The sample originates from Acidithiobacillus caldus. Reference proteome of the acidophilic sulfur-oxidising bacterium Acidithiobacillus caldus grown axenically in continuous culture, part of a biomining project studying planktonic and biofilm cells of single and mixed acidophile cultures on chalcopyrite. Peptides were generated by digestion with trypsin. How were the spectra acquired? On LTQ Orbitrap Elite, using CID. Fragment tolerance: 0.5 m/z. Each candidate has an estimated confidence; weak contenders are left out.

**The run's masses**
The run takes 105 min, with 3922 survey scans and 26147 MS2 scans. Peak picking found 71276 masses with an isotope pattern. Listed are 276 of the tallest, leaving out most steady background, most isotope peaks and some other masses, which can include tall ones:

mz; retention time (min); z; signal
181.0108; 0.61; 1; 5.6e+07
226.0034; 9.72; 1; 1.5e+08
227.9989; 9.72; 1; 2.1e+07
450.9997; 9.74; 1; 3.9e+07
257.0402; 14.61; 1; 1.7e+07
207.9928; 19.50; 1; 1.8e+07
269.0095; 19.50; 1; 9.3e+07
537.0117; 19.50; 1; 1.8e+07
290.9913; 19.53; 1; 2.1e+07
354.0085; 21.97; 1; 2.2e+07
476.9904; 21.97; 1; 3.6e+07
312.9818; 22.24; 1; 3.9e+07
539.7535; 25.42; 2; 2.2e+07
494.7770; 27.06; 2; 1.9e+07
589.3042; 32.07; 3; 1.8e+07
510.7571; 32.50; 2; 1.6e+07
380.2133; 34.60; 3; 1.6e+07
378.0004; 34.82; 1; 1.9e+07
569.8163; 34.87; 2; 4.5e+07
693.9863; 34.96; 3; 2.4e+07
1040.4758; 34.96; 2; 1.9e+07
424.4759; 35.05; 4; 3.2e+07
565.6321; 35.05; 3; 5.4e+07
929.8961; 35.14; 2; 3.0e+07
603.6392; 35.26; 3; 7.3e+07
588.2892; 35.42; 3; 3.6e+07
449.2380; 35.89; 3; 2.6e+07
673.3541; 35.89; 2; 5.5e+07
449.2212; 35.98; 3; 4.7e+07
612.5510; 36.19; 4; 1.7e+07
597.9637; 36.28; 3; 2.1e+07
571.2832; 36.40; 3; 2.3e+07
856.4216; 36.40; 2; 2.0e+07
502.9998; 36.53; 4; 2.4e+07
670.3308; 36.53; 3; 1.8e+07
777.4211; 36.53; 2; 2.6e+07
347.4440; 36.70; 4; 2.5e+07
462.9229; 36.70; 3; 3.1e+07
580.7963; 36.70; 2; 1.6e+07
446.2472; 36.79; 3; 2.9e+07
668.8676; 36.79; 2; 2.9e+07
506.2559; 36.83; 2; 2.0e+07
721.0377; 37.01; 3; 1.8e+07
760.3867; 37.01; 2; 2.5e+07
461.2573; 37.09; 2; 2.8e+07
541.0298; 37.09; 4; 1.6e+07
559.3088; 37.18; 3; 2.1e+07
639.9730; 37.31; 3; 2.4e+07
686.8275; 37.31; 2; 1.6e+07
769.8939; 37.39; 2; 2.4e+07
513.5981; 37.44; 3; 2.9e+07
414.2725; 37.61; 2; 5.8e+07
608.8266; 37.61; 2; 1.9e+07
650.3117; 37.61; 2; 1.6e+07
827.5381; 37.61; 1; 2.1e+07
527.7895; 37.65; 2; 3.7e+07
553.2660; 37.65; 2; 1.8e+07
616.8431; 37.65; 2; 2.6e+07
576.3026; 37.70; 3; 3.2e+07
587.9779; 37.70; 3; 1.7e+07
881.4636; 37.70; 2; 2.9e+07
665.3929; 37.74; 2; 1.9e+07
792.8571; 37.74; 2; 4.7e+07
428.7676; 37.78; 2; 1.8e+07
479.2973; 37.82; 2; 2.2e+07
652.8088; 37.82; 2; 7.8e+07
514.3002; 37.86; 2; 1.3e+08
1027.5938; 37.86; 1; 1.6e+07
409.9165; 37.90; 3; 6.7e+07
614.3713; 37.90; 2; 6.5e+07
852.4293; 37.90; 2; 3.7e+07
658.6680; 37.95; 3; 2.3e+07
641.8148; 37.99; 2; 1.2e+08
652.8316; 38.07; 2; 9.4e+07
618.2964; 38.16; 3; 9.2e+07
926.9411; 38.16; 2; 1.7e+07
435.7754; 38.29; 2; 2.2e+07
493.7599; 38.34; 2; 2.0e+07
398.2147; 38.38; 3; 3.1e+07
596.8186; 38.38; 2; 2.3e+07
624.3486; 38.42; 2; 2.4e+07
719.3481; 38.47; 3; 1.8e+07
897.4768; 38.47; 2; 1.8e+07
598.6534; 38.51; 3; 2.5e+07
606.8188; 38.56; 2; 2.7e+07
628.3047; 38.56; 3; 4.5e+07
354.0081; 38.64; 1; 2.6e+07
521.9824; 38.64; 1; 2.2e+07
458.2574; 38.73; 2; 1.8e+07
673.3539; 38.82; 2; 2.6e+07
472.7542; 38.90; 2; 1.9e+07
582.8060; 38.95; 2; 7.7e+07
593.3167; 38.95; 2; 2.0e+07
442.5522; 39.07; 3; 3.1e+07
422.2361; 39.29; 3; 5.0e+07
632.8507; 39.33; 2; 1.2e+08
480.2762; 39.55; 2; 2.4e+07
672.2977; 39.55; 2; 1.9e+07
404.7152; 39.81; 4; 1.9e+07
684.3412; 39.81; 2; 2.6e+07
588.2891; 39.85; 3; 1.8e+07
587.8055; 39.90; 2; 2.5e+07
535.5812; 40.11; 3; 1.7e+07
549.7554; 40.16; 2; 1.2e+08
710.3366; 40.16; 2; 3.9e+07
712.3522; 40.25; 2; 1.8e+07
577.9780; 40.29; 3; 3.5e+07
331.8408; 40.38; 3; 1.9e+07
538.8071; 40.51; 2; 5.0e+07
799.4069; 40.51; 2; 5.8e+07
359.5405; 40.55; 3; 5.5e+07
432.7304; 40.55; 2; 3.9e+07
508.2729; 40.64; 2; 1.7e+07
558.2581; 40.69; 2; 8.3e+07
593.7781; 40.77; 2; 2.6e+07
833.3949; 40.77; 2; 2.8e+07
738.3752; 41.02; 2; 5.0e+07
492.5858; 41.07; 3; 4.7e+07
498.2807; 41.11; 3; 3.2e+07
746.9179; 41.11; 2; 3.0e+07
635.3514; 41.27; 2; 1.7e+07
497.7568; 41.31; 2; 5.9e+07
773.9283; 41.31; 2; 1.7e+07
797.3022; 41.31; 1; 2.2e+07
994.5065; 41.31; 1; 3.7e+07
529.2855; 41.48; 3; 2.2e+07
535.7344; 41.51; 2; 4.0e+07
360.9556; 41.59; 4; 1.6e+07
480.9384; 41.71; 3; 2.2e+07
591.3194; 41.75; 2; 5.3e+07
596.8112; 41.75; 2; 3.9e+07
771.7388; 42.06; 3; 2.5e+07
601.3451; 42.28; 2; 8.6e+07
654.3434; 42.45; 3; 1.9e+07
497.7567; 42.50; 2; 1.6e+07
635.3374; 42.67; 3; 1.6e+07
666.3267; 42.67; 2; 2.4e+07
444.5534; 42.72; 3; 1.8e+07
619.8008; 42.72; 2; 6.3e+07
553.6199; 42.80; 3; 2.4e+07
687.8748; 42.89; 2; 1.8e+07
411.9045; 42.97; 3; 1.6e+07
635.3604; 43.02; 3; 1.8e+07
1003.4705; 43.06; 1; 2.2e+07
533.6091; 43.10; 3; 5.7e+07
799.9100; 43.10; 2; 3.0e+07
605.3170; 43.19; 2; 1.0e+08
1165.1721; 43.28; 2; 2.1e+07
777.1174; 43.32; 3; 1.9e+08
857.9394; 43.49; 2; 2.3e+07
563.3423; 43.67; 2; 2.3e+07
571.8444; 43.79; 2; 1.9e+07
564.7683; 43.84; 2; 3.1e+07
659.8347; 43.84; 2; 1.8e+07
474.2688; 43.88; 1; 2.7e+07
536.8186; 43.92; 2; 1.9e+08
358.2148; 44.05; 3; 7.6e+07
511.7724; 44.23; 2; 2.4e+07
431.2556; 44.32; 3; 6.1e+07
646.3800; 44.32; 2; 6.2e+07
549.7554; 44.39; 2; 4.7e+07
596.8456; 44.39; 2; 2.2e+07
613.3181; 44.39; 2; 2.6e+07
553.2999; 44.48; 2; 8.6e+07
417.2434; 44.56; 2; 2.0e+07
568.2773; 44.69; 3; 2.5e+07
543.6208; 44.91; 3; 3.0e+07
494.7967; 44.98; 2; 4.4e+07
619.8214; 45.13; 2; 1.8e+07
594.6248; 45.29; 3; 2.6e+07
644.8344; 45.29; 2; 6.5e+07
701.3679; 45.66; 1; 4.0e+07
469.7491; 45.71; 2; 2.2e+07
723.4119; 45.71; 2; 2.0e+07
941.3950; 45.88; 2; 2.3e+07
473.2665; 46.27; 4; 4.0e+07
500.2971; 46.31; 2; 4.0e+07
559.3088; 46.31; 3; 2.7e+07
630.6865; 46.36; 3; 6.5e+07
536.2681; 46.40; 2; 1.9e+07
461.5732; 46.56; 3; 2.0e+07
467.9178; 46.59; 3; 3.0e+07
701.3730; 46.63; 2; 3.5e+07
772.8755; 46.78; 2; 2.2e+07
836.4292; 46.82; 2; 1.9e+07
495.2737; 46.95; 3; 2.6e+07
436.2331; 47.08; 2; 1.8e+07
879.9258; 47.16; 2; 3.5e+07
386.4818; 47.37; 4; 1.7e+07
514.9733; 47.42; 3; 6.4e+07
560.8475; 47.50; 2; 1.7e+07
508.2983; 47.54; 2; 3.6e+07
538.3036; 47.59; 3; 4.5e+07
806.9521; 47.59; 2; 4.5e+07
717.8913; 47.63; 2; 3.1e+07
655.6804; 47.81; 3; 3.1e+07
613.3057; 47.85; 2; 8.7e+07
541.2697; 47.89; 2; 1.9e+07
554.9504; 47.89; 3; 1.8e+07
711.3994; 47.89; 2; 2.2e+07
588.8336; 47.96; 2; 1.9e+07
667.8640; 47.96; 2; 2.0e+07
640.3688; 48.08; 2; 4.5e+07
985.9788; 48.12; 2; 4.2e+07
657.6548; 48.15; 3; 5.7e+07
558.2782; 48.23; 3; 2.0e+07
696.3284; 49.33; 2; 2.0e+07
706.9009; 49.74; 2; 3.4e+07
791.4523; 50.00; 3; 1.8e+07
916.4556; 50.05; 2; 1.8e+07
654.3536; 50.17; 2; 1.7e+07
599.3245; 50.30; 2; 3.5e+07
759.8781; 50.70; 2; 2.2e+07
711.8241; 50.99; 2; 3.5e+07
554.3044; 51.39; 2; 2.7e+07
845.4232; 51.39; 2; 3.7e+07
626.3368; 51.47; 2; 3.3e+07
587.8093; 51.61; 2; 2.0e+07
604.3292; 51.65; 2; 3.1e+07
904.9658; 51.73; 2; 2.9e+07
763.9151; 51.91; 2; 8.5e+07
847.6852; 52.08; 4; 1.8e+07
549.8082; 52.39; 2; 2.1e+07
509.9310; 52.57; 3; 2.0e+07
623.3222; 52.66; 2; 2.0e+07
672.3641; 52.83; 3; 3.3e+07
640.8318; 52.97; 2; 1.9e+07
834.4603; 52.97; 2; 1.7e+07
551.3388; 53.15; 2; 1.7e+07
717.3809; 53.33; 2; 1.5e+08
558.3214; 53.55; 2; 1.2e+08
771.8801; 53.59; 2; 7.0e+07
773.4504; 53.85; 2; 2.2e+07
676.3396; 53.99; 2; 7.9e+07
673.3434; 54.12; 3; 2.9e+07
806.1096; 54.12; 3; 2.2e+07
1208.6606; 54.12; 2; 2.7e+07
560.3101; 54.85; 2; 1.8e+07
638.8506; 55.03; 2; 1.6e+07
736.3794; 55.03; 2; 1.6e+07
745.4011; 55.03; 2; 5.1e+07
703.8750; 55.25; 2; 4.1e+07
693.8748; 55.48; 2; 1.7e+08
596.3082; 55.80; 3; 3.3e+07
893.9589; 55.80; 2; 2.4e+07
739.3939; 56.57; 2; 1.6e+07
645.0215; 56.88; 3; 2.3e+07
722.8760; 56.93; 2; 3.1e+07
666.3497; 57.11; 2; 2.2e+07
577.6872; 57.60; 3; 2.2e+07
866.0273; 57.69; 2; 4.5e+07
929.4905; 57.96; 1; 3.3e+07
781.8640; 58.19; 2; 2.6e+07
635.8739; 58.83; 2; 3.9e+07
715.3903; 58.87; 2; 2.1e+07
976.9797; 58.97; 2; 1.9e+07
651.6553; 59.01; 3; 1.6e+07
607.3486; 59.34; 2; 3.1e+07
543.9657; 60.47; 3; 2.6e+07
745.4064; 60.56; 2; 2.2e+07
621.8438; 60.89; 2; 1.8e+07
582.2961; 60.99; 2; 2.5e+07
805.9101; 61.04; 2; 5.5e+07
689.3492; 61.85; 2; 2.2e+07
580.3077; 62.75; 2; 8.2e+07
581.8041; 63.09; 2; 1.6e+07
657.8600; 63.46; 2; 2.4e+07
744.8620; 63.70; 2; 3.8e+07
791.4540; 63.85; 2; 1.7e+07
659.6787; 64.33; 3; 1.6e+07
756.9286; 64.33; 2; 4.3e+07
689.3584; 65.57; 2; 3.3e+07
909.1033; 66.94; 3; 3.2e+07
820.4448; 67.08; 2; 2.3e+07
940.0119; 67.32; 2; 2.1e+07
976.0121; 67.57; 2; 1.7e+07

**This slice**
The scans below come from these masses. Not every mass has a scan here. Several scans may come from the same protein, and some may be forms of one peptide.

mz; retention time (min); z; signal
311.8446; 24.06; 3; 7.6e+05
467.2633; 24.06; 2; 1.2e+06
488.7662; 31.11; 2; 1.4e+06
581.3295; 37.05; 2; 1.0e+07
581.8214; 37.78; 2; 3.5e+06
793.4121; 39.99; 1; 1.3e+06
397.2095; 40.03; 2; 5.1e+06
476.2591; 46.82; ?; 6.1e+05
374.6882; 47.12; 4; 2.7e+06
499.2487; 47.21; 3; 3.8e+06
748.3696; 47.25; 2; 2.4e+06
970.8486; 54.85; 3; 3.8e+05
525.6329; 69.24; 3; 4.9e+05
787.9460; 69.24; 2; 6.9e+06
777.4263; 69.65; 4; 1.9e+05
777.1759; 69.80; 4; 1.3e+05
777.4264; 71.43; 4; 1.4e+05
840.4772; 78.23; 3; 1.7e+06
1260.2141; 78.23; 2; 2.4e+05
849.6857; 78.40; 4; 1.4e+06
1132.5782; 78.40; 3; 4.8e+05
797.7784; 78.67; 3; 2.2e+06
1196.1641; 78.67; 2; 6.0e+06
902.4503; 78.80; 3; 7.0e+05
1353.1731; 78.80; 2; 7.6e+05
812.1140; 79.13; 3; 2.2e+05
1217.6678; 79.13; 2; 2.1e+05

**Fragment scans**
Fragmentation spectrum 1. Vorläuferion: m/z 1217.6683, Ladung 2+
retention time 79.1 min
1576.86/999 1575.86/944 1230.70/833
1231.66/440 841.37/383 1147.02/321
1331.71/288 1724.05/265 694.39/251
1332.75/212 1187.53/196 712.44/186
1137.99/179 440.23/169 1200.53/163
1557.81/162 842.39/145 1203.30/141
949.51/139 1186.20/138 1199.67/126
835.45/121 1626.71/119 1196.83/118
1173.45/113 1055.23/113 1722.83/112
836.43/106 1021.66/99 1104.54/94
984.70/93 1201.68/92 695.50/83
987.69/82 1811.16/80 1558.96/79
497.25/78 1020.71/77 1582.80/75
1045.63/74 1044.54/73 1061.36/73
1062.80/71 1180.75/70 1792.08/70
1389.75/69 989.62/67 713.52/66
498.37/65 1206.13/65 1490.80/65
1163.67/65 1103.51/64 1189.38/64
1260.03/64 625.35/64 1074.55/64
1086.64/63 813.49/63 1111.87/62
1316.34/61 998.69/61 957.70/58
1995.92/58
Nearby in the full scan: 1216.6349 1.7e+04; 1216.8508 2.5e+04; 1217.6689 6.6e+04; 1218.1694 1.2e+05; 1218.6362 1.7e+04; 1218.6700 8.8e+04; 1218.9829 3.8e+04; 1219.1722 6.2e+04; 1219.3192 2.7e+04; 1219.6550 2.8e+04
Ion assignments: {"y7+": 835.45, "y8+": 949.51, "y9+": 1020.71, "y11+": 1230.70, "y12+": 1331.71, "y14+": 1575.86, "y15+": 1722.83, "y21++": 1147.02, "b4+": 440.23, "b5+": 497.25, "b6+": 625.35, "b7+": 712.44, "b10+": 1103.51, "y14-H2O+": 1557.81, "y16-H2O+": 1792.08, "y19-H2O++": 1045.63, "b7-H2O+": 694.39, "b8-H2O+": 841.37, "b10-NH3+": 1086.64, "b11-NH3+": 1187.53, "b15-NH3+": 1582.80, "b7-H2O+ isotope": 695.50, "b7+ isotope": 713.52, "y11+ isotope": 1231.66, "y12+ isotope": 1332.75, "y14-H2O+ isotope": 1558.96, "y14+ isotope": 1576.86}
ID: [Carbamyl]-VAIIGQSFPFTPIANPAYFIPK, probability 0.85 / another sequence or form, probability 0.15
Protein: Thiosulfohydrolase SoxB (BAE27_09475, A0A1E7YLY7)

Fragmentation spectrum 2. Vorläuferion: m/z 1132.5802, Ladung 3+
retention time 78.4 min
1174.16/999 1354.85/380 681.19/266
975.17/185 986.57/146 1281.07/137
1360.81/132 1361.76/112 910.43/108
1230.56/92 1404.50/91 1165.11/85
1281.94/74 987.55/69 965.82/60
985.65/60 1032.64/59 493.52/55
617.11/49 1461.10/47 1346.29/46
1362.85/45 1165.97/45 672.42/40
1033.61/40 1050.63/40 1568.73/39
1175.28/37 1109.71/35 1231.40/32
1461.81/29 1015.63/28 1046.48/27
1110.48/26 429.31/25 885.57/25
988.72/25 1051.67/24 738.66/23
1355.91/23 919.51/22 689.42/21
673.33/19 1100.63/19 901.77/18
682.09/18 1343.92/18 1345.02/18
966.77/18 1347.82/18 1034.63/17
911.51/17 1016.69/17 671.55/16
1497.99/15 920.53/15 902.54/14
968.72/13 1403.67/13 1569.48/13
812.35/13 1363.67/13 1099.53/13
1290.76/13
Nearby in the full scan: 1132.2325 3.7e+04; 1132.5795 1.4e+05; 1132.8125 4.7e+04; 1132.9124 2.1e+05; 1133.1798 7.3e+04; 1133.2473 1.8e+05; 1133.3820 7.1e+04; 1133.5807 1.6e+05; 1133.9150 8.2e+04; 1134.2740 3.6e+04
Ion assignments: {"y8+": 985.65, "y8++": 493.52, "y11+": 1360.81, "y11++": 681.19, "y12++": 738.66, "y15++": 910.43, "y20++": 1230.56, "y21++": 1281.07, "b6+": 689.42, "b9+": 1050.63, "b24++": 1461.81, "b6-NH3+": 672.42, "b8-H2O+": 919.51, "b6-NH3+ isotope": 673.33, "b8-H2O+ isotope": 920.53, "b9+ isotope": 1051.67, "y11+ isotope": 1361.76}
ID: FLSQNVFTIPWDEPVFDPYDIREINGRK, probability 0.99
Protein: Thiosulfohydrolase SoxB (BAE27_09475, A0A1E7YLY7)

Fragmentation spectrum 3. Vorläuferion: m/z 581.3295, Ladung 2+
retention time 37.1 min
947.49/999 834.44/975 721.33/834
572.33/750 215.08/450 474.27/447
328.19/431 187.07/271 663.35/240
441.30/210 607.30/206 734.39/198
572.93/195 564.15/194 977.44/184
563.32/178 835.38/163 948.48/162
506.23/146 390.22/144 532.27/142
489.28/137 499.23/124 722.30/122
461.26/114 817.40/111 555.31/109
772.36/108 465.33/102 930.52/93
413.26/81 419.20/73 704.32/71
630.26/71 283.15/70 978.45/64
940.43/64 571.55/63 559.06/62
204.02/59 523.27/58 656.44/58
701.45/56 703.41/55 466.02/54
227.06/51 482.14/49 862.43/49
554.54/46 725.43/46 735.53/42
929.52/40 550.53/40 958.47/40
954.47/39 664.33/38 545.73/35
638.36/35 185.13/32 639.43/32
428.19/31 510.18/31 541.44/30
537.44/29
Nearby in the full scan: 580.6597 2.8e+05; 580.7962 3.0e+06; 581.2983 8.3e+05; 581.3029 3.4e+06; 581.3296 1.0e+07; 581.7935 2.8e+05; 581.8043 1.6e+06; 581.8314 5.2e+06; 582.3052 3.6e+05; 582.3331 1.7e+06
Ion assignments: {"y2+": 204.02, "y4+": 419.20, "y5+": 506.23, "y6+": 607.30, "y7+": 721.33, "y8+": 834.44, "y9+": 947.49, "y9++": 474.27, "b2+": 215.08, "b3+": 328.19, "b4+": 441.30, "b5+": 555.31, "b6+": 656.44, "b9+": 958.47, "y5-NH3+": 489.28, "y7-H2O+": 703.41, "y7-NH3+": 704.32, "y8-NH3+": 817.40, "y9-H2O+": 929.52, "y9-H2O++": 465.33, "b5-H2O+": 537.44, "b6-H2O+": 638.36, "b7-H2O+": 725.43, "b9-H2O+": 940.43, "a4+": 413.26, "a2+ or y2-NH3+": 187.07, "y9-NH3+ or a9+": 930.52, "precursor-H2O++": 572.33, "y7+ isotope": 722.30, "y8+ isotope": 835.38, "y9+ isotope": 948.48}
ID: TLIINTSTNGK, probability 0.75 / TIIINTSTNGK, probability 0.20
Protein: Thiosulfohydrolase SoxB (BAE27_09475, A0A1E7YLY7)

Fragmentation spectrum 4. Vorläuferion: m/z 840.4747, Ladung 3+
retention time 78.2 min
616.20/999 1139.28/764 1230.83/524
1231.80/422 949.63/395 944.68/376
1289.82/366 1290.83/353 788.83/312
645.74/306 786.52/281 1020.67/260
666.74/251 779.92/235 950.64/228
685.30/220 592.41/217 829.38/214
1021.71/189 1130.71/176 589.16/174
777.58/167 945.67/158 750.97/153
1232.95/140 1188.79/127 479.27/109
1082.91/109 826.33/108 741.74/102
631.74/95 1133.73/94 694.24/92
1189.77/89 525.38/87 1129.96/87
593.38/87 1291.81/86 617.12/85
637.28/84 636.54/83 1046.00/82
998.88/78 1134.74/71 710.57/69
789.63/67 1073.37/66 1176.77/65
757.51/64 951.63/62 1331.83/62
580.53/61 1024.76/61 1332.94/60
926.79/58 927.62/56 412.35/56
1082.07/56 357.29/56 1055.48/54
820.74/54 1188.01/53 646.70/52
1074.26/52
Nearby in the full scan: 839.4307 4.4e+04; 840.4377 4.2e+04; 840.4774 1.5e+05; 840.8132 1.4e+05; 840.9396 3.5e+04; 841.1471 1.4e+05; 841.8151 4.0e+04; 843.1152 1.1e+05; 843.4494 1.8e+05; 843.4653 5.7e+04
Against scan 1, the neutral mass is about 85.08 Da heavier. Recurring here: that scan's y8+, y9+, y11+ and y12+. Shifted by that mass: scan 1's b4+ to 525.38 (b5+ here), b6+ to 710.57 (b7+ here), b10+ to 1188.79 (b11+ here).
Ion assignments: {"y3+": 357.29, "y8+": 949.63, "y9+": 1020.67, "y10+": 1133.73, "y11+": 1230.83, "y11++": 616.20, "y12+": 1331.83, "y12++": 666.74, "y14++": 788.83, "b4+": 412.35, "b5+": 525.38, "b7+": 710.57, "b9+": 944.68, "b11+": 1188.79, "b12+": 1289.82, "b12++": 645.74, "b13++": 694.24, "b20++": 1082.07, "b10-NH3+": 1024.76, "b12-H2O++": 636.54, "b14-H2O++": 741.74, "b20-H2O++": 1073.37, "b21-H2O++": 1129.96, "b9+ isotope": 945.67, "y8+ isotope": 950.64, "y9+ isotope": 1021.71, "y10+ isotope": 1134.74, "b11+ isotope": 1189.77, "y11+ isotope": 1231.80, "b12+ isotope": 1290.83, "y12+ isotope": 1332.94}
ID: KVAIIGQSFPFTPIANPAYFIPK, probability 0.99
Protein: Thiosulfohydrolase SoxB (BAE27_09475, A0A1E7YLY7)

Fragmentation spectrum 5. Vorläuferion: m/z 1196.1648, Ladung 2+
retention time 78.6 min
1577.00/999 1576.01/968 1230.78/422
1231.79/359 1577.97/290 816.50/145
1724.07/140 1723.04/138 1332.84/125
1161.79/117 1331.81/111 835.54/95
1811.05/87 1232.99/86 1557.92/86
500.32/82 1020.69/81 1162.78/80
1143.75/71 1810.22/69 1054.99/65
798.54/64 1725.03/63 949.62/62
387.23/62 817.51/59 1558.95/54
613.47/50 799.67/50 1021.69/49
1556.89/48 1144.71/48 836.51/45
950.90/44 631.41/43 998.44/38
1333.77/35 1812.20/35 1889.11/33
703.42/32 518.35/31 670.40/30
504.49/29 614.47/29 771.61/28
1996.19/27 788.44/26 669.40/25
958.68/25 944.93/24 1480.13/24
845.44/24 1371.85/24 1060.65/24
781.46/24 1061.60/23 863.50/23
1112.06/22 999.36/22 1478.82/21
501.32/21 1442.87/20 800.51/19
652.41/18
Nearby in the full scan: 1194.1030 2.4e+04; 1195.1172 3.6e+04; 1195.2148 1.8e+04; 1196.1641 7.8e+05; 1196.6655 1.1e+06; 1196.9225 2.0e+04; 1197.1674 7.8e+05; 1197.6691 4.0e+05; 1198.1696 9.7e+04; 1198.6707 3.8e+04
Compared with scan 1, the neutral mass is about 43.01 Da lighter. Recurring here: that scan's y7+, y8+, y9+, y11+, y12+, y14+ and y15+. Shifted by that mass: that scan's b7+ to 669.40, b10+ to 1060.65.
Ion assignments: {"y4+": 504.49, "y7+": 835.54, "y8+": 949.62, "y9+": 1020.69, "y11+": 1230.78, "y12+": 1331.81, "y13+": 1478.82, "y14+": 1576.01, "y15+": 1723.04, "b7+": 669.40, "b8+": 816.50, "b10+": 1060.65, "b11+": 1161.79, "b13+": 1371.85, "b14+": 1442.87, "b15+": 1556.89, "b17+": 1725.03, "y14-H2O+": 1557.92, "b7-NH3+": 652.41, "b8-H2O+": 798.54, "b11-H2O+": 1143.75, "y7+ isotope": 836.51, "y9+ isotope": 1021.69, "b11+ isotope": 1162.78, "y11+ isotope": 1231.79, "y14+ isotope": 1577.00, "y15+ isotope": 1724.07}
ID: VAIIGQSFPFTPIANPAYFIPK, probability 0.99
Protein: Thiosulfohydrolase SoxB (BAE27_09475, A0A1E7YLY7)

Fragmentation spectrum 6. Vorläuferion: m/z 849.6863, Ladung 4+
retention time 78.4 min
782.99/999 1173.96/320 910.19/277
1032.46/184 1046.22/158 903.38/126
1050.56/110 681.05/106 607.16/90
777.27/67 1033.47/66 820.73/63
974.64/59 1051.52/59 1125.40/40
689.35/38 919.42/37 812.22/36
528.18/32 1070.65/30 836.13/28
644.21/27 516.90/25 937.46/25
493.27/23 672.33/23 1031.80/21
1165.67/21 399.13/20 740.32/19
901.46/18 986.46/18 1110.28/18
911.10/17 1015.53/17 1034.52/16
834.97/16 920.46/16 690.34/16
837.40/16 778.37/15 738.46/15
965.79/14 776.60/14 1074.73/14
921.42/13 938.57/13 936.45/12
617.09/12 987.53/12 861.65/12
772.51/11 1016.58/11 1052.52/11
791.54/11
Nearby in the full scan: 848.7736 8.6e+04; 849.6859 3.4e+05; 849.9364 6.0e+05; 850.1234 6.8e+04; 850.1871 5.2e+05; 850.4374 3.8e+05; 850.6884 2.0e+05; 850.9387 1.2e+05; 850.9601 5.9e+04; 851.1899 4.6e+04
The same neutral mass as scan 2, at another charge and at about the same time. The peaks in common include scan 2's b6+, b9+, y8++, y11++ and y15++.
Ion assignments: {"y8++": 493.27, "y11++": 681.05, "y15++": 910.19, "y15+++": 607.16, "y16++": 974.64, "y18++": 1125.40, "y19++": 1173.96, "y19+++": 782.99, "y20+++": 820.73, "y22+++": 903.38, "y26+++": 1046.22, "b6+": 689.35, "b8+": 937.46, "b9+": 1050.56, "b6-NH3+": 672.33, "b8-H2O+": 919.42, "b9-H2O+ or y17++": 1032.46, "b6+ isotope": 690.34, "b8-H2O+ isotope": 920.46, "b8+ isotope": 938.57, "b9+ isotope": 1051.52}
ID: FLSQNVFTIPWDEPVFDPYDIREINGRK, probability 0.99
Protein: Thiosulfohydrolase SoxB (BAE27_09475, A0A1E7YLY7)

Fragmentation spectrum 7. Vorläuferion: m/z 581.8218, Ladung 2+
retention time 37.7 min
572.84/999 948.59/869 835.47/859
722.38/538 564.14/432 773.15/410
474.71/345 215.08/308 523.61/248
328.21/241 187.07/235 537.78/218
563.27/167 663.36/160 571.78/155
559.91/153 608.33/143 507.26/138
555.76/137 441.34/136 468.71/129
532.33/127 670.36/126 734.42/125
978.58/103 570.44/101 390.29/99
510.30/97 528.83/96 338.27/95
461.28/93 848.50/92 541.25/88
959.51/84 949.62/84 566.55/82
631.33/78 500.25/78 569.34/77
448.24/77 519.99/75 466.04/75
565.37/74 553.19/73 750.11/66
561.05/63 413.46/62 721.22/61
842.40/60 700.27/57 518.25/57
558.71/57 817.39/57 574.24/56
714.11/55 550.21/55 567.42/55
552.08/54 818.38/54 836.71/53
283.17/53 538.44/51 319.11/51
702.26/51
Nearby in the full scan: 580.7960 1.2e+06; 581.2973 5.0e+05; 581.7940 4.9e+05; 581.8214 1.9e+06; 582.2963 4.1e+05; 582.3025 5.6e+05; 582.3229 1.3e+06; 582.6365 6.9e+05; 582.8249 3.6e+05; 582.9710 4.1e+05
Ion assignments: {"y3+": 319.11, "y5+": 507.26, "y6+": 608.33, "y7+": 722.38, "y8+": 835.47, "y9+": 948.59, "y9++": 474.71, "b2+": 215.08, "b3+": 328.21, "b4+": 441.34, "b9+": 959.51, "y8-H2O+": 817.39, "b5-NH3+": 538.44, "a4+": 413.46, "y2-NH3+ or a2+": 187.07, "precursor-H2O++": 572.84, "y9+ isotope": 949.62}
ID: TLIINTSTN[Deamidated]GK, probability 0.75 / TIIINTSTN[Deamidated]GK, probability 0.20
Protein: Thiosulfohydrolase SoxB (BAE27_09475, A0A1E7YLY7)

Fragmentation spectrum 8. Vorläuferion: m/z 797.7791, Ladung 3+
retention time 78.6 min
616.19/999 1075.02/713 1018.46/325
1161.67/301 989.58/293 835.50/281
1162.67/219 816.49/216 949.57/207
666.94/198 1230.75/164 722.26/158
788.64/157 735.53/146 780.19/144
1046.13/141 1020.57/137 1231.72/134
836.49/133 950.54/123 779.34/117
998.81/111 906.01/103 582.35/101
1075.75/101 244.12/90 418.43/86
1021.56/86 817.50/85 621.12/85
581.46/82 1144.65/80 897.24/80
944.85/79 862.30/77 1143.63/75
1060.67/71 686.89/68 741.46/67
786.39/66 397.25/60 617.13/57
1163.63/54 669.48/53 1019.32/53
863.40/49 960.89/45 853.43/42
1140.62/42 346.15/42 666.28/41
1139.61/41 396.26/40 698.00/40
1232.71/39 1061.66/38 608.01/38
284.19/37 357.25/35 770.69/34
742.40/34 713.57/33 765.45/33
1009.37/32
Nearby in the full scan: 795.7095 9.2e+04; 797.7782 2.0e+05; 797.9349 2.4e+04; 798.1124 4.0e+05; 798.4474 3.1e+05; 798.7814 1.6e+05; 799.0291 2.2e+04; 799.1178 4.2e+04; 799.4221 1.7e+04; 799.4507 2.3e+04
The same neutral mass as scan 5, at another charge and at about the same time. The peaks in common include that scan's b7+, b8+, b10+, b11+, y7+, y8+, y9+ and y11+.
Ion assignments: {"y2+": 244.12, "y3+": 357.25, "y7+": 835.50, "y7++": 418.43, "y8+": 949.57, "y9+": 1020.57, "y11+": 1230.75, "y11++": 616.19, "y14++": 788.64, "b3+": 284.19, "b4+": 397.25, "b6+": 582.35, "b7+": 669.48, "b8+": 816.49, "b10+": 1060.67, "b11+": 1161.67, "b11++": 581.46, "b14++": 722.26, "b19++": 1018.46, "b20++": 1075.02, "b11-H2O+": 1143.63, "b11-NH3+": 1144.65, "b12-H2O++": 621.12, "b15++ or y14-H2O++": 779.34, "y7+ isotope": 836.49, "y8+ isotope": 950.54, "y9+ isotope": 1021.56, "b10+ isotope": 1061.66, "b11+ isotope": 1162.67, "y11+ isotope": 1231.72}
ID: VAIIGQSFPFTPIANPAYFIPK, probability 0.99
Protein: Thiosulfohydrolase SoxB (BAE27_09475, A0A1E7YLY7)

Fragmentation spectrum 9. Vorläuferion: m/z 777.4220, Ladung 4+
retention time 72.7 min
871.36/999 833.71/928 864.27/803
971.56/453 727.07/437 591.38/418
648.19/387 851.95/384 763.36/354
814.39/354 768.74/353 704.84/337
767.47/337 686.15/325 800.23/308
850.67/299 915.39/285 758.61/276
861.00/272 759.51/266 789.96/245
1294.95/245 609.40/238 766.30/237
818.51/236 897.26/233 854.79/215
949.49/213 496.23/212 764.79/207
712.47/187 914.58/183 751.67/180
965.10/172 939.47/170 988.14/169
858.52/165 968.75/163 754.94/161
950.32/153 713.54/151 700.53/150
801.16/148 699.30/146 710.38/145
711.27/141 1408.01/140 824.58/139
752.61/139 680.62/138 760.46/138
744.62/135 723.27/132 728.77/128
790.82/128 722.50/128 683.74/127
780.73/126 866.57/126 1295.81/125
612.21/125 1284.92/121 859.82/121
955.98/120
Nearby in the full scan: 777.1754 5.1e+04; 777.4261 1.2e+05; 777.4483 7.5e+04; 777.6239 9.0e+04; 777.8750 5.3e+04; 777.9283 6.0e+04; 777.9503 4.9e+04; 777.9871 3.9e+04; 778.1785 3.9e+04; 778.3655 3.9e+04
Ion assignments: {"y16+++": 591.38, "y17++": 915.39, "y18++": 971.56, "y18+++": 648.19, "y19+++": 686.15, "y24+++": 864.27, "b8+": 824.58, "b9+": 939.47}
ID: MASQVHGIDIILGGHTHEIMGPKPVLIN[Deamidated]K, probability 0.25 / another sequence or form, probability 0.75
Protein: Thiosulfohydrolase SoxB (BAE27_09475, A0A1E7YLY7), if the peptide is right

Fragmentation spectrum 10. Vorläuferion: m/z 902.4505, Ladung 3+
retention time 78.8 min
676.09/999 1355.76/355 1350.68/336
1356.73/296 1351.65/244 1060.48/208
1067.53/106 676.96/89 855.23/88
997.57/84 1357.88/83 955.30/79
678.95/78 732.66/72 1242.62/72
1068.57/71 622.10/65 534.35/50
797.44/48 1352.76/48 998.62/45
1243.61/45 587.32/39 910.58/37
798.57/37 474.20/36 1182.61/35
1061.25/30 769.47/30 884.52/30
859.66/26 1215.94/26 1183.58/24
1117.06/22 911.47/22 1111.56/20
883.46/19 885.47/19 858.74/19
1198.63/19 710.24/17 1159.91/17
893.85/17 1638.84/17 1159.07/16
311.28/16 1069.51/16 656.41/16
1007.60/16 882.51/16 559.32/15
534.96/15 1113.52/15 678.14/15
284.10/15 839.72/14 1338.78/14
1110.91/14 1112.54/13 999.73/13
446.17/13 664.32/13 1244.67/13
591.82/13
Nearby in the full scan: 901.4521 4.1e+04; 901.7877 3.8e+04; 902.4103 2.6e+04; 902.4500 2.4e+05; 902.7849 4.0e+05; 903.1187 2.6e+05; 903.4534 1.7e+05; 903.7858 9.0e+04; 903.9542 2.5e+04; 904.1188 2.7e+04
Ion assignments: {"y9+": 1067.53, "y10+": 1182.61, "y12+": 1350.68, "y12++": 676.09, "y13++": 732.66, "y15++": 855.23, "y17++": 955.30, "y19++": 1060.48, "y20++": 1117.06, "b3+": 474.20, "b4+": 587.32, "b6+": 797.44, "b7+": 910.58, "b8+": 997.57, "b9+": 1111.56, "b10+": 1242.62, "b11+": 1355.76, "b14+": 1638.84, "b15-H2O++": 859.66, "a6+": 769.47, "b7+ isotope": 911.47, "b9+ isotope": 1112.54, "y10+ isotope": 1183.58, "b10+ isotope": 1243.61, "y12+ isotope": 1351.65, "b11+ isotope": 1356.73}
ID: FYYLPILSNMIPADPEMSAYIEK, probability 0.99
Protein: Thiosulfohydrolase SoxB (BAE27_09475, A0A1E7YLY7)

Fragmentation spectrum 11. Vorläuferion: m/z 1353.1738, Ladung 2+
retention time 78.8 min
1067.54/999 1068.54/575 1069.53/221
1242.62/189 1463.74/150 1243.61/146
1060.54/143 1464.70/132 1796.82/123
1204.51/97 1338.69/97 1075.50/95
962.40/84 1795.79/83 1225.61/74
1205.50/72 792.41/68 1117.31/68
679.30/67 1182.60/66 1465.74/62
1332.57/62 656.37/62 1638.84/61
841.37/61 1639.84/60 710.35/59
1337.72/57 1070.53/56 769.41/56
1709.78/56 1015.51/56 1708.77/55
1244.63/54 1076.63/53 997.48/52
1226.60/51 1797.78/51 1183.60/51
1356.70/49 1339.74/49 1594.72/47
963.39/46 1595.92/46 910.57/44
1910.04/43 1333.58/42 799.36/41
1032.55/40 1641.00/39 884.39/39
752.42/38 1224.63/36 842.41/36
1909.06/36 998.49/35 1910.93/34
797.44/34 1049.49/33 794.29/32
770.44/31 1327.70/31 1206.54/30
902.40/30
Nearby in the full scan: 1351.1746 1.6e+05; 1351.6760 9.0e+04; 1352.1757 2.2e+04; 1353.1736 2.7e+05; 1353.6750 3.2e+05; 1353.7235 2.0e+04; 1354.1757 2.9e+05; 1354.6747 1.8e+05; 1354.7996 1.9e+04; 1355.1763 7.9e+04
Same neutral mass as scan 10, at another charge and at about the same time. Shared peaks include scan 10's b6+, b7+, b8+, b10+, b14+, y9+ and y10+.
Ion assignments: {"y6+": 710.35, "y7+": 841.37, "y9+": 1067.54, "y10+": 1182.60, "y13+": 1463.74, "y14+": 1594.72, "y15+": 1708.77, "y16+": 1795.79, "y17+": 1909.06, "b6+": 797.44, "b7+": 910.57, "b8+": 997.48, "b10+": 1242.62, "b14+": 1638.84, "y9-H2O+": 1049.49, "y12-H2O+": 1332.57, "b10-H2O+": 1224.63, "b10-NH3+": 1225.61, "b11-H2O+": 1337.72, "b11-NH3+": 1338.69, "a5+": 656.37, "a6+": 769.41, "a11+": 1327.70, "y7+ isotope": 842.41, "b8+ isotope": 998.49, "y9+ isotope": 1068.54, "y10+ isotope": 1183.60, "b10-NH3+ isotope": 1226.60, "b10+ isotope": 1243.61, "b11-NH3+ isotope": 1339.74, "y13+ isotope": 1464.70, "b14+ isotope": 1639.84, "y15+ isotope": 1709.78, "y17+ isotope": 1910.04}
ID: FYYLPILSNMIPADPEMSAYIEK, probability 0.90
Protein: Thiosulfohydrolase SoxB (BAE27_09475, A0A1E7YLY7)

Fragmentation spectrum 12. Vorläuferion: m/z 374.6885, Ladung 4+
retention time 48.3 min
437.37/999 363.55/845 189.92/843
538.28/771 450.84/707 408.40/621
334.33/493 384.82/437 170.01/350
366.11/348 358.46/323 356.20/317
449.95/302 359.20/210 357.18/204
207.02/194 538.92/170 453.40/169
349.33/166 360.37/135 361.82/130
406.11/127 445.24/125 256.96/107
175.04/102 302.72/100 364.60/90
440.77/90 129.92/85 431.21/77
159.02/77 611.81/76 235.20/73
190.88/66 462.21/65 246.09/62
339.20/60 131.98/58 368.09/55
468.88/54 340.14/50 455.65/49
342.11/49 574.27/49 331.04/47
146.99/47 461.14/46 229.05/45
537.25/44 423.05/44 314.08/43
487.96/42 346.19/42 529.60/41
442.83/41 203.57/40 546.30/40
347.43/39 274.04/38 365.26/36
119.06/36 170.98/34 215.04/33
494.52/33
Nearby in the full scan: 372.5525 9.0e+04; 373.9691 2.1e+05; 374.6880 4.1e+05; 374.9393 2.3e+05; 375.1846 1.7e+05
Ion assignments: {"y1+": 146.99, "y3+": 406.11, "y6++": 384.82, "y7++": 453.40, "y7+++": 302.72, "y9++": 538.28, "y11+++": 437.37, "b2+": 274.04, "b11+++": 450.84, "a2+": 246.09}
ID: WSFGIHPQHMQK, probability 0.99
Protein: Thiosulfohydrolase SoxB (BAE27_09475, A0A1E7YLY7)

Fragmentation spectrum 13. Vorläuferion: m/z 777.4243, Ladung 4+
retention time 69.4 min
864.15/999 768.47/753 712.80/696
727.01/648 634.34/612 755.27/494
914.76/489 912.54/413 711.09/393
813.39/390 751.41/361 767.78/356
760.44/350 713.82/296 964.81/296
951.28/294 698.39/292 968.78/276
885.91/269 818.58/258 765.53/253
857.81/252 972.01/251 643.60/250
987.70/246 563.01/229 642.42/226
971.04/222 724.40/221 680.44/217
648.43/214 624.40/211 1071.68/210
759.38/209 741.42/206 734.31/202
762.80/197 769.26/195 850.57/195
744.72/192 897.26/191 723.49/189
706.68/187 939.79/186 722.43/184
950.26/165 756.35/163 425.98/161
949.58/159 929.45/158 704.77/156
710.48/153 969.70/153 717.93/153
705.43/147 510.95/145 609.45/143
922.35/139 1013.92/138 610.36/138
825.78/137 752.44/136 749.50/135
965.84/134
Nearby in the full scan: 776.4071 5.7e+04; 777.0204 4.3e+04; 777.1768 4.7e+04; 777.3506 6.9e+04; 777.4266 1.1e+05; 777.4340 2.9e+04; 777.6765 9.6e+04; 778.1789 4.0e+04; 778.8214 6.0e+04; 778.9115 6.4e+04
Ion assignments: {"y16++": 885.91, "y17++": 914.76, "y18++": 971.04, "y24+++": 864.15, "b7+": 711.09, "b15++": 765.53}
ID: MASQVHGIDIILGGHTHEIMGPKPVLINK at M+1, probability 0.50 / MASQ[Deamidated]VHGIDIILGGHTHEIMGPKPVLINK, probability 0.25 / another sequence or form, probability 0.25
Protein: Thiosulfohydrolase SoxB (BAE27_09475, A0A1E7YLY7), if the peptide is right

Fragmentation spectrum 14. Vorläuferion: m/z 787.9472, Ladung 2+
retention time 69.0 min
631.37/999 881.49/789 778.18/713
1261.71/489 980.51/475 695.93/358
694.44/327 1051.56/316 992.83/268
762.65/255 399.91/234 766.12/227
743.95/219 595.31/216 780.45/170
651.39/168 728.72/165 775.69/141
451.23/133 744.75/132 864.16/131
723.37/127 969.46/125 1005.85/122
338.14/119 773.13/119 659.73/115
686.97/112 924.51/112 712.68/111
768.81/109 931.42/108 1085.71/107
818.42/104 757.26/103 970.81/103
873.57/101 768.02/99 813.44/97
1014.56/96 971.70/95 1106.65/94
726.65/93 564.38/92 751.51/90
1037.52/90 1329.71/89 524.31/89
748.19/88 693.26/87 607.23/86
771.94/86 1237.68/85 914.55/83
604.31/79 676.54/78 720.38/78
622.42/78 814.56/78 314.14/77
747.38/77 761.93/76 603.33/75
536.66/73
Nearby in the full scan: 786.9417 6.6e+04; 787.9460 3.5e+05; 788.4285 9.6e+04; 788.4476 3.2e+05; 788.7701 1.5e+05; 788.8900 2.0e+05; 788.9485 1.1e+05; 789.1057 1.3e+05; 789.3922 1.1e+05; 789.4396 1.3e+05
Ion assignments: {"y2+": 338.14, "y3+": 451.23, "y4+": 564.38, "y5+": 651.39, "y6+": 780.45, "y7+": 881.49, "y8+": 980.51, "y9+": 1051.56, "y11+": 1261.71, "y11++": 631.37, "y12++": 695.93, "b3+": 314.14, "b5+": 524.31, "b6+": 595.31, "b7+": 694.44, "b9+": 924.51, "b12+": 1237.68, "y11-H2O++": 622.42, "b7-H2O+": 676.54, "b11-H2O+": 1106.65}
ID: LAEPLAVTESLLYR, probability 0.99
Protein: Thiosulfohydrolase SoxB (BAE27_09475, A0A1E7YLY7)

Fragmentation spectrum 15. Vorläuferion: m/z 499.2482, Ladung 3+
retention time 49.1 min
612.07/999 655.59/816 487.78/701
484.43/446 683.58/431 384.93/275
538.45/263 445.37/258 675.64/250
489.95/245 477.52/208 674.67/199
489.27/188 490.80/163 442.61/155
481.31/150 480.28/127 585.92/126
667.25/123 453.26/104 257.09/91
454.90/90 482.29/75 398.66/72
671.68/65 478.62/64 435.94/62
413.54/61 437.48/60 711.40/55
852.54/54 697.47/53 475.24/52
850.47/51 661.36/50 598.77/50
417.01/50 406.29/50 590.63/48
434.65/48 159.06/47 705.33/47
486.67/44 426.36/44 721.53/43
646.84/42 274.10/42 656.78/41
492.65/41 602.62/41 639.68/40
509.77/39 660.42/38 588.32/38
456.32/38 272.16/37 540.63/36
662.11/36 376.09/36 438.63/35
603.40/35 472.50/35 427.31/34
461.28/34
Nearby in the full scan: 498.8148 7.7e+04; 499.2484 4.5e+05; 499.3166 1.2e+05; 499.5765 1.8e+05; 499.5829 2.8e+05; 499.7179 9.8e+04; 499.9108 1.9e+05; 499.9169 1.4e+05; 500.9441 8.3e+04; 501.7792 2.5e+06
The same neutral mass as scan 12, at another charge. The peaks in common include scan 12's b2+, y3+, y6++, y7++ and y9++.
Ion assignments: {"y3+": 406.29, "y6++": 384.93, "y7++": 453.26, "y8++": 509.77, "y9++": 538.45, "y10++": 612.07, "y11++": 655.59, "b2+": 274.10, "b8++": 477.52, "b11++": 675.64}
ID: WSFGIHPQHMQK, probability 0.99
Protein: Thiosulfohydrolase SoxB (BAE27_09475, A0A1E7YLY7)

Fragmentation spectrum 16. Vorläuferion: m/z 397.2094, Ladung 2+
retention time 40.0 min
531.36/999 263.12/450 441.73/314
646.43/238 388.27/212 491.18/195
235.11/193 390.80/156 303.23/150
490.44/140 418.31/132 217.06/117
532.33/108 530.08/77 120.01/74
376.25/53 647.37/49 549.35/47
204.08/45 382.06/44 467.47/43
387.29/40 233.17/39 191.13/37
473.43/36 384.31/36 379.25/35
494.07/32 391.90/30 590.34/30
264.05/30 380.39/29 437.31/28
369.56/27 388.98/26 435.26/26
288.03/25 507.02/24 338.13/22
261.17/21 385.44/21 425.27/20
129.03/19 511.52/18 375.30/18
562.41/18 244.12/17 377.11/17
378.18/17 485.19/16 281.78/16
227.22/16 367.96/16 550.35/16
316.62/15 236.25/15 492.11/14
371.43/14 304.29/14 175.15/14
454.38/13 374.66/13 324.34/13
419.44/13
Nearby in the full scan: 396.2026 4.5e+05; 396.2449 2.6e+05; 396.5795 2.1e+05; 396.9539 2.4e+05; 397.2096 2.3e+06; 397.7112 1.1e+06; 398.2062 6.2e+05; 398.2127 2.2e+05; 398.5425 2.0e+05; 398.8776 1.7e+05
Ion assignments: {"y2+": 204.08, "y3+": 303.23, "y4+": 418.31, "y5+": 531.36, "y6+": 646.43, "b2+": 263.12, "b3+": 376.25, "b4+": 491.18, "b5+": 590.34, "b6+": 647.37, "a2+": 235.11, "precursor-H2O++": 388.27, "b3+ isotope": 377.11, "y4+ isotope": 419.44, "b4+ isotope": 492.11, "y5+ isotope": 532.33}
ID: FDLDVGK, probability 0.99
Protein: Thiosulfohydrolase SoxB (BAE27_09475, A0A1E7YLY7)

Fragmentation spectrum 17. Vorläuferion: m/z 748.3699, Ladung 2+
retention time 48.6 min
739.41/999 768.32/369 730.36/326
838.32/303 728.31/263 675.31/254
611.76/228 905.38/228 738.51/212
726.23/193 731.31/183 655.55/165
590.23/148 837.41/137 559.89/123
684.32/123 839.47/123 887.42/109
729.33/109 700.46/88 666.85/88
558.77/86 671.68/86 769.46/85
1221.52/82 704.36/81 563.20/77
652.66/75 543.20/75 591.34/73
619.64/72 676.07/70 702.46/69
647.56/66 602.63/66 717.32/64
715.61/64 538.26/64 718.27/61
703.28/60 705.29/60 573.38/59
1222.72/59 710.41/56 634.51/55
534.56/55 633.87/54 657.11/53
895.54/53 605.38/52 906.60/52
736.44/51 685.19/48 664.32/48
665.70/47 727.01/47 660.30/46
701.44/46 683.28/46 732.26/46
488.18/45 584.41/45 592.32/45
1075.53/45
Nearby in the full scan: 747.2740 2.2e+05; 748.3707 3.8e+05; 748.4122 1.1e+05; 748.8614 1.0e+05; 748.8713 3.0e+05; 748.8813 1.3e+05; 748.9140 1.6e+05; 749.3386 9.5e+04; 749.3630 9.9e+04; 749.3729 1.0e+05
The same neutral mass as scan 15, in a different charge state. Shared peaks include that scan's b11++, y9++ and y11++.
Ion assignments: {"y4+": 543.20, "y6+": 768.32, "y7+": 905.38, "y9+": 1075.53, "y9++": 538.26, "y11++": 655.55, "b6+": 728.31, "b10+": 1221.52, "b11++": 675.31, "y7-H2O+": 887.42, "b5-H2O+": 573.38, "a5+": 563.20, "y10++ or b10++": 611.76, "precursor-H2O++": 739.41, "b6+ isotope": 729.33, "y6+ isotope": 769.46}
ID: WSFGIHPQHMQK, probability 0.99
Protein: Thiosulfohydrolase SoxB (BAE27_09475, A0A1E7YLY7)

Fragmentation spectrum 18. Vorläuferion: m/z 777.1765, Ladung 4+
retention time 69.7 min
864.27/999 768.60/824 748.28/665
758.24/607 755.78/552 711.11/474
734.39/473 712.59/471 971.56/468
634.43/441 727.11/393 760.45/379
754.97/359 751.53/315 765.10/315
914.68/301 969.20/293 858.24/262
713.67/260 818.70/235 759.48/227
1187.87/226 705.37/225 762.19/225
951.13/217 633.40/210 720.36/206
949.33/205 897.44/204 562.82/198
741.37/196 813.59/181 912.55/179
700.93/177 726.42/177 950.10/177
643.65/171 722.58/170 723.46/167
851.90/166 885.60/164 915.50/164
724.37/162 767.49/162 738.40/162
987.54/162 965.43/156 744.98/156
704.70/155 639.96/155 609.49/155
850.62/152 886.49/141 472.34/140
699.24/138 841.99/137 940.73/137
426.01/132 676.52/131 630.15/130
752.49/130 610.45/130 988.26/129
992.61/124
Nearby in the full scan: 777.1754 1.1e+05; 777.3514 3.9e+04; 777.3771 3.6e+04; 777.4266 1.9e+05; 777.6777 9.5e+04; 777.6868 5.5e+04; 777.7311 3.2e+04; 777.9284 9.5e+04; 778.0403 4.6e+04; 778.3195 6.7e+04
Ion assignments: {"y9+": 965.43, "y17++": 914.68, "b7+": 711.11, "b12++": 639.96, "b18++ or b27+++": 949.33}
ID: MASQVHGIDIILGGHTHEIMGPKPVLINK, probability 0.90
Protein: Thiosulfohydrolase SoxB (BAE27_09475, A0A1E7YLY7)

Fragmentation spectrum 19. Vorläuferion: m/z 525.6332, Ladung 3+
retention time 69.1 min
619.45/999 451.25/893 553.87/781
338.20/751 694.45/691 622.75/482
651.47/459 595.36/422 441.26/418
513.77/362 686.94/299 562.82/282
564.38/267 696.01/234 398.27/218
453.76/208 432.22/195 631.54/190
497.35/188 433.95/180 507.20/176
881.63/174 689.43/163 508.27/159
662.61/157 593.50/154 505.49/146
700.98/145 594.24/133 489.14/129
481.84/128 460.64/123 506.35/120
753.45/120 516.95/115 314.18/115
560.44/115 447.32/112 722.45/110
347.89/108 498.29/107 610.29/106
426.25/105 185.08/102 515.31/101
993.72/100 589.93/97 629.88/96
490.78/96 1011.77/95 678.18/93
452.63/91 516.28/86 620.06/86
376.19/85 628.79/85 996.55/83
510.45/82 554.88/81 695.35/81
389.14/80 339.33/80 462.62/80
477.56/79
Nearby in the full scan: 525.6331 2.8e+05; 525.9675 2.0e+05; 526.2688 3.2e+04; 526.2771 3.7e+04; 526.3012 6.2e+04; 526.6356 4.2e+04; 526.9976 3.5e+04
The same neutral mass as scan 14, at another charge and at about the same time. Recurring here: that scan's b7+, y2+, y3+, y4+, y5+, y7+, y11++ and y12++.
Ion assignments: {"y2+": 338.20, "y3+": 451.25, "y4+": 564.38, "y5+": 651.47, "y7+": 881.63, "y7++": 441.26, "y8++": 490.78, "y11++": 631.54, "y12++": 696.01, "b2+": 185.08, "b3+": 314.18, "b6+": 595.36, "b7+": 694.45, "b7++": 347.89, "b8++": 398.27, "b9++": 462.62, "b11++": 562.82, "b12++": 619.45, "b13++": 700.98, "b11-H2O++": 553.87, "b7+ isotope": 695.35}
ID: LAEPLAVTESLLYR, probability 0.99
Protein: Thiosulfohydrolase SoxB (BAE27_09475, A0A1E7YLY7)

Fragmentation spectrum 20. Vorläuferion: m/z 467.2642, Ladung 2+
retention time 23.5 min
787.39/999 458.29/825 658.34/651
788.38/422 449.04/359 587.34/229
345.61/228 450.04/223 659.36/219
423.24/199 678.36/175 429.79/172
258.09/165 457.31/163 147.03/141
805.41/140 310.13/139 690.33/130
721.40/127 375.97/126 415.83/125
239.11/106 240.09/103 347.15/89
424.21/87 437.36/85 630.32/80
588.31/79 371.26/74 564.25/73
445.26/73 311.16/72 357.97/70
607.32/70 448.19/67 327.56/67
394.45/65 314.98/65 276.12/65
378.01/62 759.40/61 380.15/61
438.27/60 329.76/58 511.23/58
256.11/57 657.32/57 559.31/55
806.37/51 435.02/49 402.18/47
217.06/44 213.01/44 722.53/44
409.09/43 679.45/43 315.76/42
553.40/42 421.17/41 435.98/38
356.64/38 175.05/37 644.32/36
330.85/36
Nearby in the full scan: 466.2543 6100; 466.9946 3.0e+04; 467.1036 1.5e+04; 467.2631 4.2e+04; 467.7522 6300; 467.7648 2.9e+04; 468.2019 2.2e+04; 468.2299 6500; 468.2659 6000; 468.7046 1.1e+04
Ion assignments: {"y1+": 147.03, "y2+": 276.12, "y3+": 347.15, "y5+": 607.32, "y6+": 678.36, "b2+": 256.11, "b5+": 587.34, "b6+": 658.34, "b7+": 787.39, "y2-H2O+": 258.09, "b2-NH3+": 239.11, "b3-NH3+": 310.13, "a5+": 559.31, "a6+": 630.32, "a7+": 759.40, "precursor-H2O++": 458.29, "b5+ isotope": 588.31, "b6+ isotope": 659.36, "y6+ isotope": 679.45, "b7+ isotope": 788.38}
ID: VRAPYAEK, probability 0.99
Protein: Thiosulfohydrolase SoxB (BAE27_09475, A0A1E7YLY7)

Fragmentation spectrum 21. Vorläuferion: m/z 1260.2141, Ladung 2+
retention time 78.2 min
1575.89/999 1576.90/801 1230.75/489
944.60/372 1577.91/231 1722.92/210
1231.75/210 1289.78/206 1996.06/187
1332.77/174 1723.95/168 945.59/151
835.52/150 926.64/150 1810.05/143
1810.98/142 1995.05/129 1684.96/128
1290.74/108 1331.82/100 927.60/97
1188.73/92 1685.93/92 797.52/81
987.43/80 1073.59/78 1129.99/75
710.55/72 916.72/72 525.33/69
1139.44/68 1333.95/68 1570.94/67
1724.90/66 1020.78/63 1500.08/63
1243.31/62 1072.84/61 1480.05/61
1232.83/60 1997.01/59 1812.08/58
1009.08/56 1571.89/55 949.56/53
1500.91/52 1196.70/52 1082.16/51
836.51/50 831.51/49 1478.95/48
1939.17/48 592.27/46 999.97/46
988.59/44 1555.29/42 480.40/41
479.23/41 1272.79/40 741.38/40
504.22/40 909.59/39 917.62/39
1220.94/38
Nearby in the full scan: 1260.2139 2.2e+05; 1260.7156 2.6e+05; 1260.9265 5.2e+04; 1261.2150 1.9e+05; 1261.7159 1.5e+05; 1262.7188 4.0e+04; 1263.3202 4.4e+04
Same neutral mass as scan 4, at another charge and at about the same time. Shared peaks include scan 4's b9+, b11+, b12+, b20++, y8+, y9+, y11+ and y12+.
Ion assignments: {"y4+": 504.22, "y7+": 835.52, "y8+": 949.56, "y9+": 1020.78, "y11+": 1230.75, "y12+": 1331.82, "y13+": 1478.95, "y14+": 1575.89, "y15+": 1722.92, "y16+": 1810.05, "y18+": 1995.05, "b5+": 525.33, "b7+": 710.55, "b8+": 797.52, "b9+": 944.60, "b11+": 1188.73, "b12+": 1289.78, "b14+": 1500.08, "b15+": 1570.94, "b16+": 1684.96, "b20++": 1082.16, "b9-H2O+": 926.64, "b12-NH3+": 1272.79, "a9+": 916.72, "y7+ isotope": 836.51, "b9+ isotope": 945.59, "y11+ isotope": 1231.75, "b12+ isotope": 1290.74, "b14+ isotope": 1500.91, "b15+ isotope": 1571.89, "y14+ isotope": 1576.90, "b16+ isotope": 1685.93, "y15+ isotope": 1723.95, "y16+ isotope": 1810.98, "y18+ isotope": 1996.06}
ID: KVAIIGQSFPFTPIANPAYFIPK, probability 0.99
Protein: Thiosulfohydrolase SoxB (BAE27_09475, A0A1E7YLY7)

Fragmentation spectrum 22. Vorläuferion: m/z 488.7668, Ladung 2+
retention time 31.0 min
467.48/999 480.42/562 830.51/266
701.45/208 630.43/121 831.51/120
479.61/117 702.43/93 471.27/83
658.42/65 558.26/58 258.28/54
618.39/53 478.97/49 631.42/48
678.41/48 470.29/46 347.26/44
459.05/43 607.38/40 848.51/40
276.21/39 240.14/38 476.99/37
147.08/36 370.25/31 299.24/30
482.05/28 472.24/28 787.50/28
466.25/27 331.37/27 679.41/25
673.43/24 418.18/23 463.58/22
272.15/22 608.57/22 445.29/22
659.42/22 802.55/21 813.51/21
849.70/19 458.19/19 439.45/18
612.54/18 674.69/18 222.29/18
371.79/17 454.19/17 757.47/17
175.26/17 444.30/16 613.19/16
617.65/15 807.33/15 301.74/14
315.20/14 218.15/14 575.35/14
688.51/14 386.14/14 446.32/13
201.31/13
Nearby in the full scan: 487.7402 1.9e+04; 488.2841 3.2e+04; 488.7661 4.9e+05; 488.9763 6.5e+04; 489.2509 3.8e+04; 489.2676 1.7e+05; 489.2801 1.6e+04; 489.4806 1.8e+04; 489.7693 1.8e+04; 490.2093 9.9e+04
Compared with scan 20, the neutral mass is about 43.01 Da heavier. Shared peaks include that scan's y1+, y2+, y3+, y5+ and y6+. Moved by the same mass: scan 20's b2+ to 299.24, b5+ to 630.43, b6+ to 701.45, b7+ to 830.51.
Ion assignments: {"y1+": 147.08, "y2+": 276.21, "y3+": 347.26, "y5+": 607.38, "y6+": 678.41, "b2+": 299.24, "b3+": 370.25, "b4+": 467.48, "b5+": 630.43, "b6+": 701.45, "b7+": 830.51, "y2-H2O+": 258.28, "b7-NH3+": 813.51, "a6+": 673.43, "precursor-H2O++": 479.61, "b5+ isotope": 631.42, "y6+ isotope": 679.41, "b6+ isotope": 702.43, "b7+ isotope": 831.51}
ID: [Carbamyl]-VRAPYAEK, probability 0.80 / another sequence or form, probability 0.20
Protein: Thiosulfohydrolase SoxB (BAE27_09475, A0A1E7YLY7), if the peptide is right

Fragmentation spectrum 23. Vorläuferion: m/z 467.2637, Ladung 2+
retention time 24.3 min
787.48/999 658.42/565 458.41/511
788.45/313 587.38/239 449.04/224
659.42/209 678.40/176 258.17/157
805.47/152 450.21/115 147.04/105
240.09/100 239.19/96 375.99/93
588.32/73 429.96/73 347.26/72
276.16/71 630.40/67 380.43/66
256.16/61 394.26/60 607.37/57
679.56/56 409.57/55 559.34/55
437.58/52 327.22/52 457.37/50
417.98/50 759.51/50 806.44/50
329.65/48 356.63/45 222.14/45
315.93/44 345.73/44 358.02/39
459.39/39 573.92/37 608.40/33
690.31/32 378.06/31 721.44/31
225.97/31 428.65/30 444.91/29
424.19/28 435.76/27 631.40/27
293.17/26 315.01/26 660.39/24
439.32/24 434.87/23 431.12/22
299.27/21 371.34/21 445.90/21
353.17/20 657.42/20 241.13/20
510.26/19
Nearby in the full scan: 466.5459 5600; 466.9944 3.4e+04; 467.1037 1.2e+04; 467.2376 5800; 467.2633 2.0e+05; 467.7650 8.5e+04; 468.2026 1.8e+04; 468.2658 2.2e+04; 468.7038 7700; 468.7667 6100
Same precursor as scan 20. The peaks in common include scan 20's b5+, b6+, b7+, y1+, y2+, y3+, y5+ and y6+.
Ion assignments: {"y1+": 147.04, "y2+": 276.16, "y3+": 347.26, "y4+": 510.26, "y5+": 607.37, "y6+": 678.40, "b3+": 327.22, "b5+": 587.38, "b6+": 658.42, "b7+": 787.48, "y2-H2O+": 258.17, "b2-NH3+": 239.19, "a3+": 299.27, "a5+": 559.34, "a6+": 630.40, "a7+": 759.51, "precursor-H2O++": 458.41, "b5+ isotope": 588.32, "b6+ isotope": 659.42, "y6+ isotope": 679.56, "b7+ isotope": 788.45}
ID: VRAPYAEK, probability 0.99
Protein: Thiosulfohydrolase SoxB (BAE27_09475, A0A1E7YLY7)

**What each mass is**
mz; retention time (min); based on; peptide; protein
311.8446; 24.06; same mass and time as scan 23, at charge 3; VRAPYAEK; Thiosulfohydrolase SoxB (A0A1E7YLY7)
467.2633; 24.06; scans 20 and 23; VRAPYAEK; Thiosulfohydrolase SoxB (A0A1E7YLY7)
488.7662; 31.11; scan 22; [Carbamyl]-VRAPYAEK (uncertain); Thiosulfohydrolase SoxB (A0A1E7YLY7), if the peptide is right
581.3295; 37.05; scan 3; TLIINTSTNGK (I or L uncertain); Thiosulfohydrolase SoxB (A0A1E7YLY7)
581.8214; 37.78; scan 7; TLIINTSTN[Deamidated]GK (I or L uncertain); Thiosulfohydrolase SoxB (A0A1E7YLY7)
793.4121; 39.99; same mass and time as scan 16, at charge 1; FDLDVGK; Thiosulfohydrolase SoxB (A0A1E7YLY7)
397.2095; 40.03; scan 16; FDLDVGK; Thiosulfohydrolase SoxB (A0A1E7YLY7)
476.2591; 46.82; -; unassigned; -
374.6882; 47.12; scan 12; WSFGIHPQHMQK; Thiosulfohydrolase SoxB (A0A1E7YLY7)
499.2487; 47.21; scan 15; WSFGIHPQHMQK; Thiosulfohydrolase SoxB (A0A1E7YLY7)
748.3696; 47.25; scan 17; WSFGIHPQHMQK; Thiosulfohydrolase SoxB (A0A1E7YLY7)
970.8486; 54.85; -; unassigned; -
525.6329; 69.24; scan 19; LAEPLAVTESLLYR; Thiosulfohydrolase SoxB (A0A1E7YLY7)
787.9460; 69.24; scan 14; LAEPLAVTESLLYR; Thiosulfohydrolase SoxB (A0A1E7YLY7)
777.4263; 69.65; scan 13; MASQVHGIDIILGGHTHEIMGPKPVLINK at M+1 (uncertain); Thiosulfohydrolase SoxB (A0A1E7YLY7), if the peptide is right
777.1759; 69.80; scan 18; MASQVHGIDIILGGHTHEIMGPKPVLINK; Thiosulfohydrolase SoxB (A0A1E7YLY7)
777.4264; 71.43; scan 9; MASQVHGIDIILGGHTHEIMGPKPVLIN[Deamidated]K (only a guess); Thiosulfohydrolase SoxB (A0A1E7YLY7), if the peptide is right
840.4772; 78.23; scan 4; KVAIIGQSFPFTPIANPAYFIPK; Thiosulfohydrolase SoxB (A0A1E7YLY7)
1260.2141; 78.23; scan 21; KVAIIGQSFPFTPIANPAYFIPK; Thiosulfohydrolase SoxB (A0A1E7YLY7)
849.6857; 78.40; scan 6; FLSQNVFTIPWDEPVFDPYDIREINGRK; Thiosulfohydrolase SoxB (A0A1E7YLY7)
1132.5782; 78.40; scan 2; FLSQNVFTIPWDEPVFDPYDIREINGRK; Thiosulfohydrolase SoxB (A0A1E7YLY7)
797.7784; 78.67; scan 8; VAIIGQSFPFTPIANPAYFIPK; Thiosulfohydrolase SoxB (A0A1E7YLY7)
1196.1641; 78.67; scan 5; VAIIGQSFPFTPIANPAYFIPK; Thiosulfohydrolase SoxB (A0A1E7YLY7)
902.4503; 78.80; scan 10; FYYLPILSNMIPADPEMSAYIEK; Thiosulfohydrolase SoxB (A0A1E7YLY7)
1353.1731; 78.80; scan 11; FYYLPILSNMIPADPEMSAYIEK; Thiosulfohydrolase SoxB (A0A1E7YLY7)
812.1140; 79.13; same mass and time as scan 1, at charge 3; [Carbamyl]-VAIIGQSFPFTPIANPAYFIPK; Thiosulfohydrolase SoxB (A0A1E7YLY7)
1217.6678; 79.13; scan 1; [Carbamyl]-VAIIGQSFPFTPIANPAYFIPK; Thiosulfohydrolase SoxB (A0A1E7YLY7)

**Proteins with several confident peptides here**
- Scans 1, 2, 3, 4, 5, 6, 7, 8, 10, 11, 12, 14, 15, 16, 17, 18, 19, 20, 21 and 23: 10 peptides of Thiosulfohydrolase SoxB (BAE27_09475, A0A1E7YLY7). These scans cover residues 192-253, 281-320, 325-331 and 339-383 of its 569 residues. Scans 9, 13 and 22 may belong here too.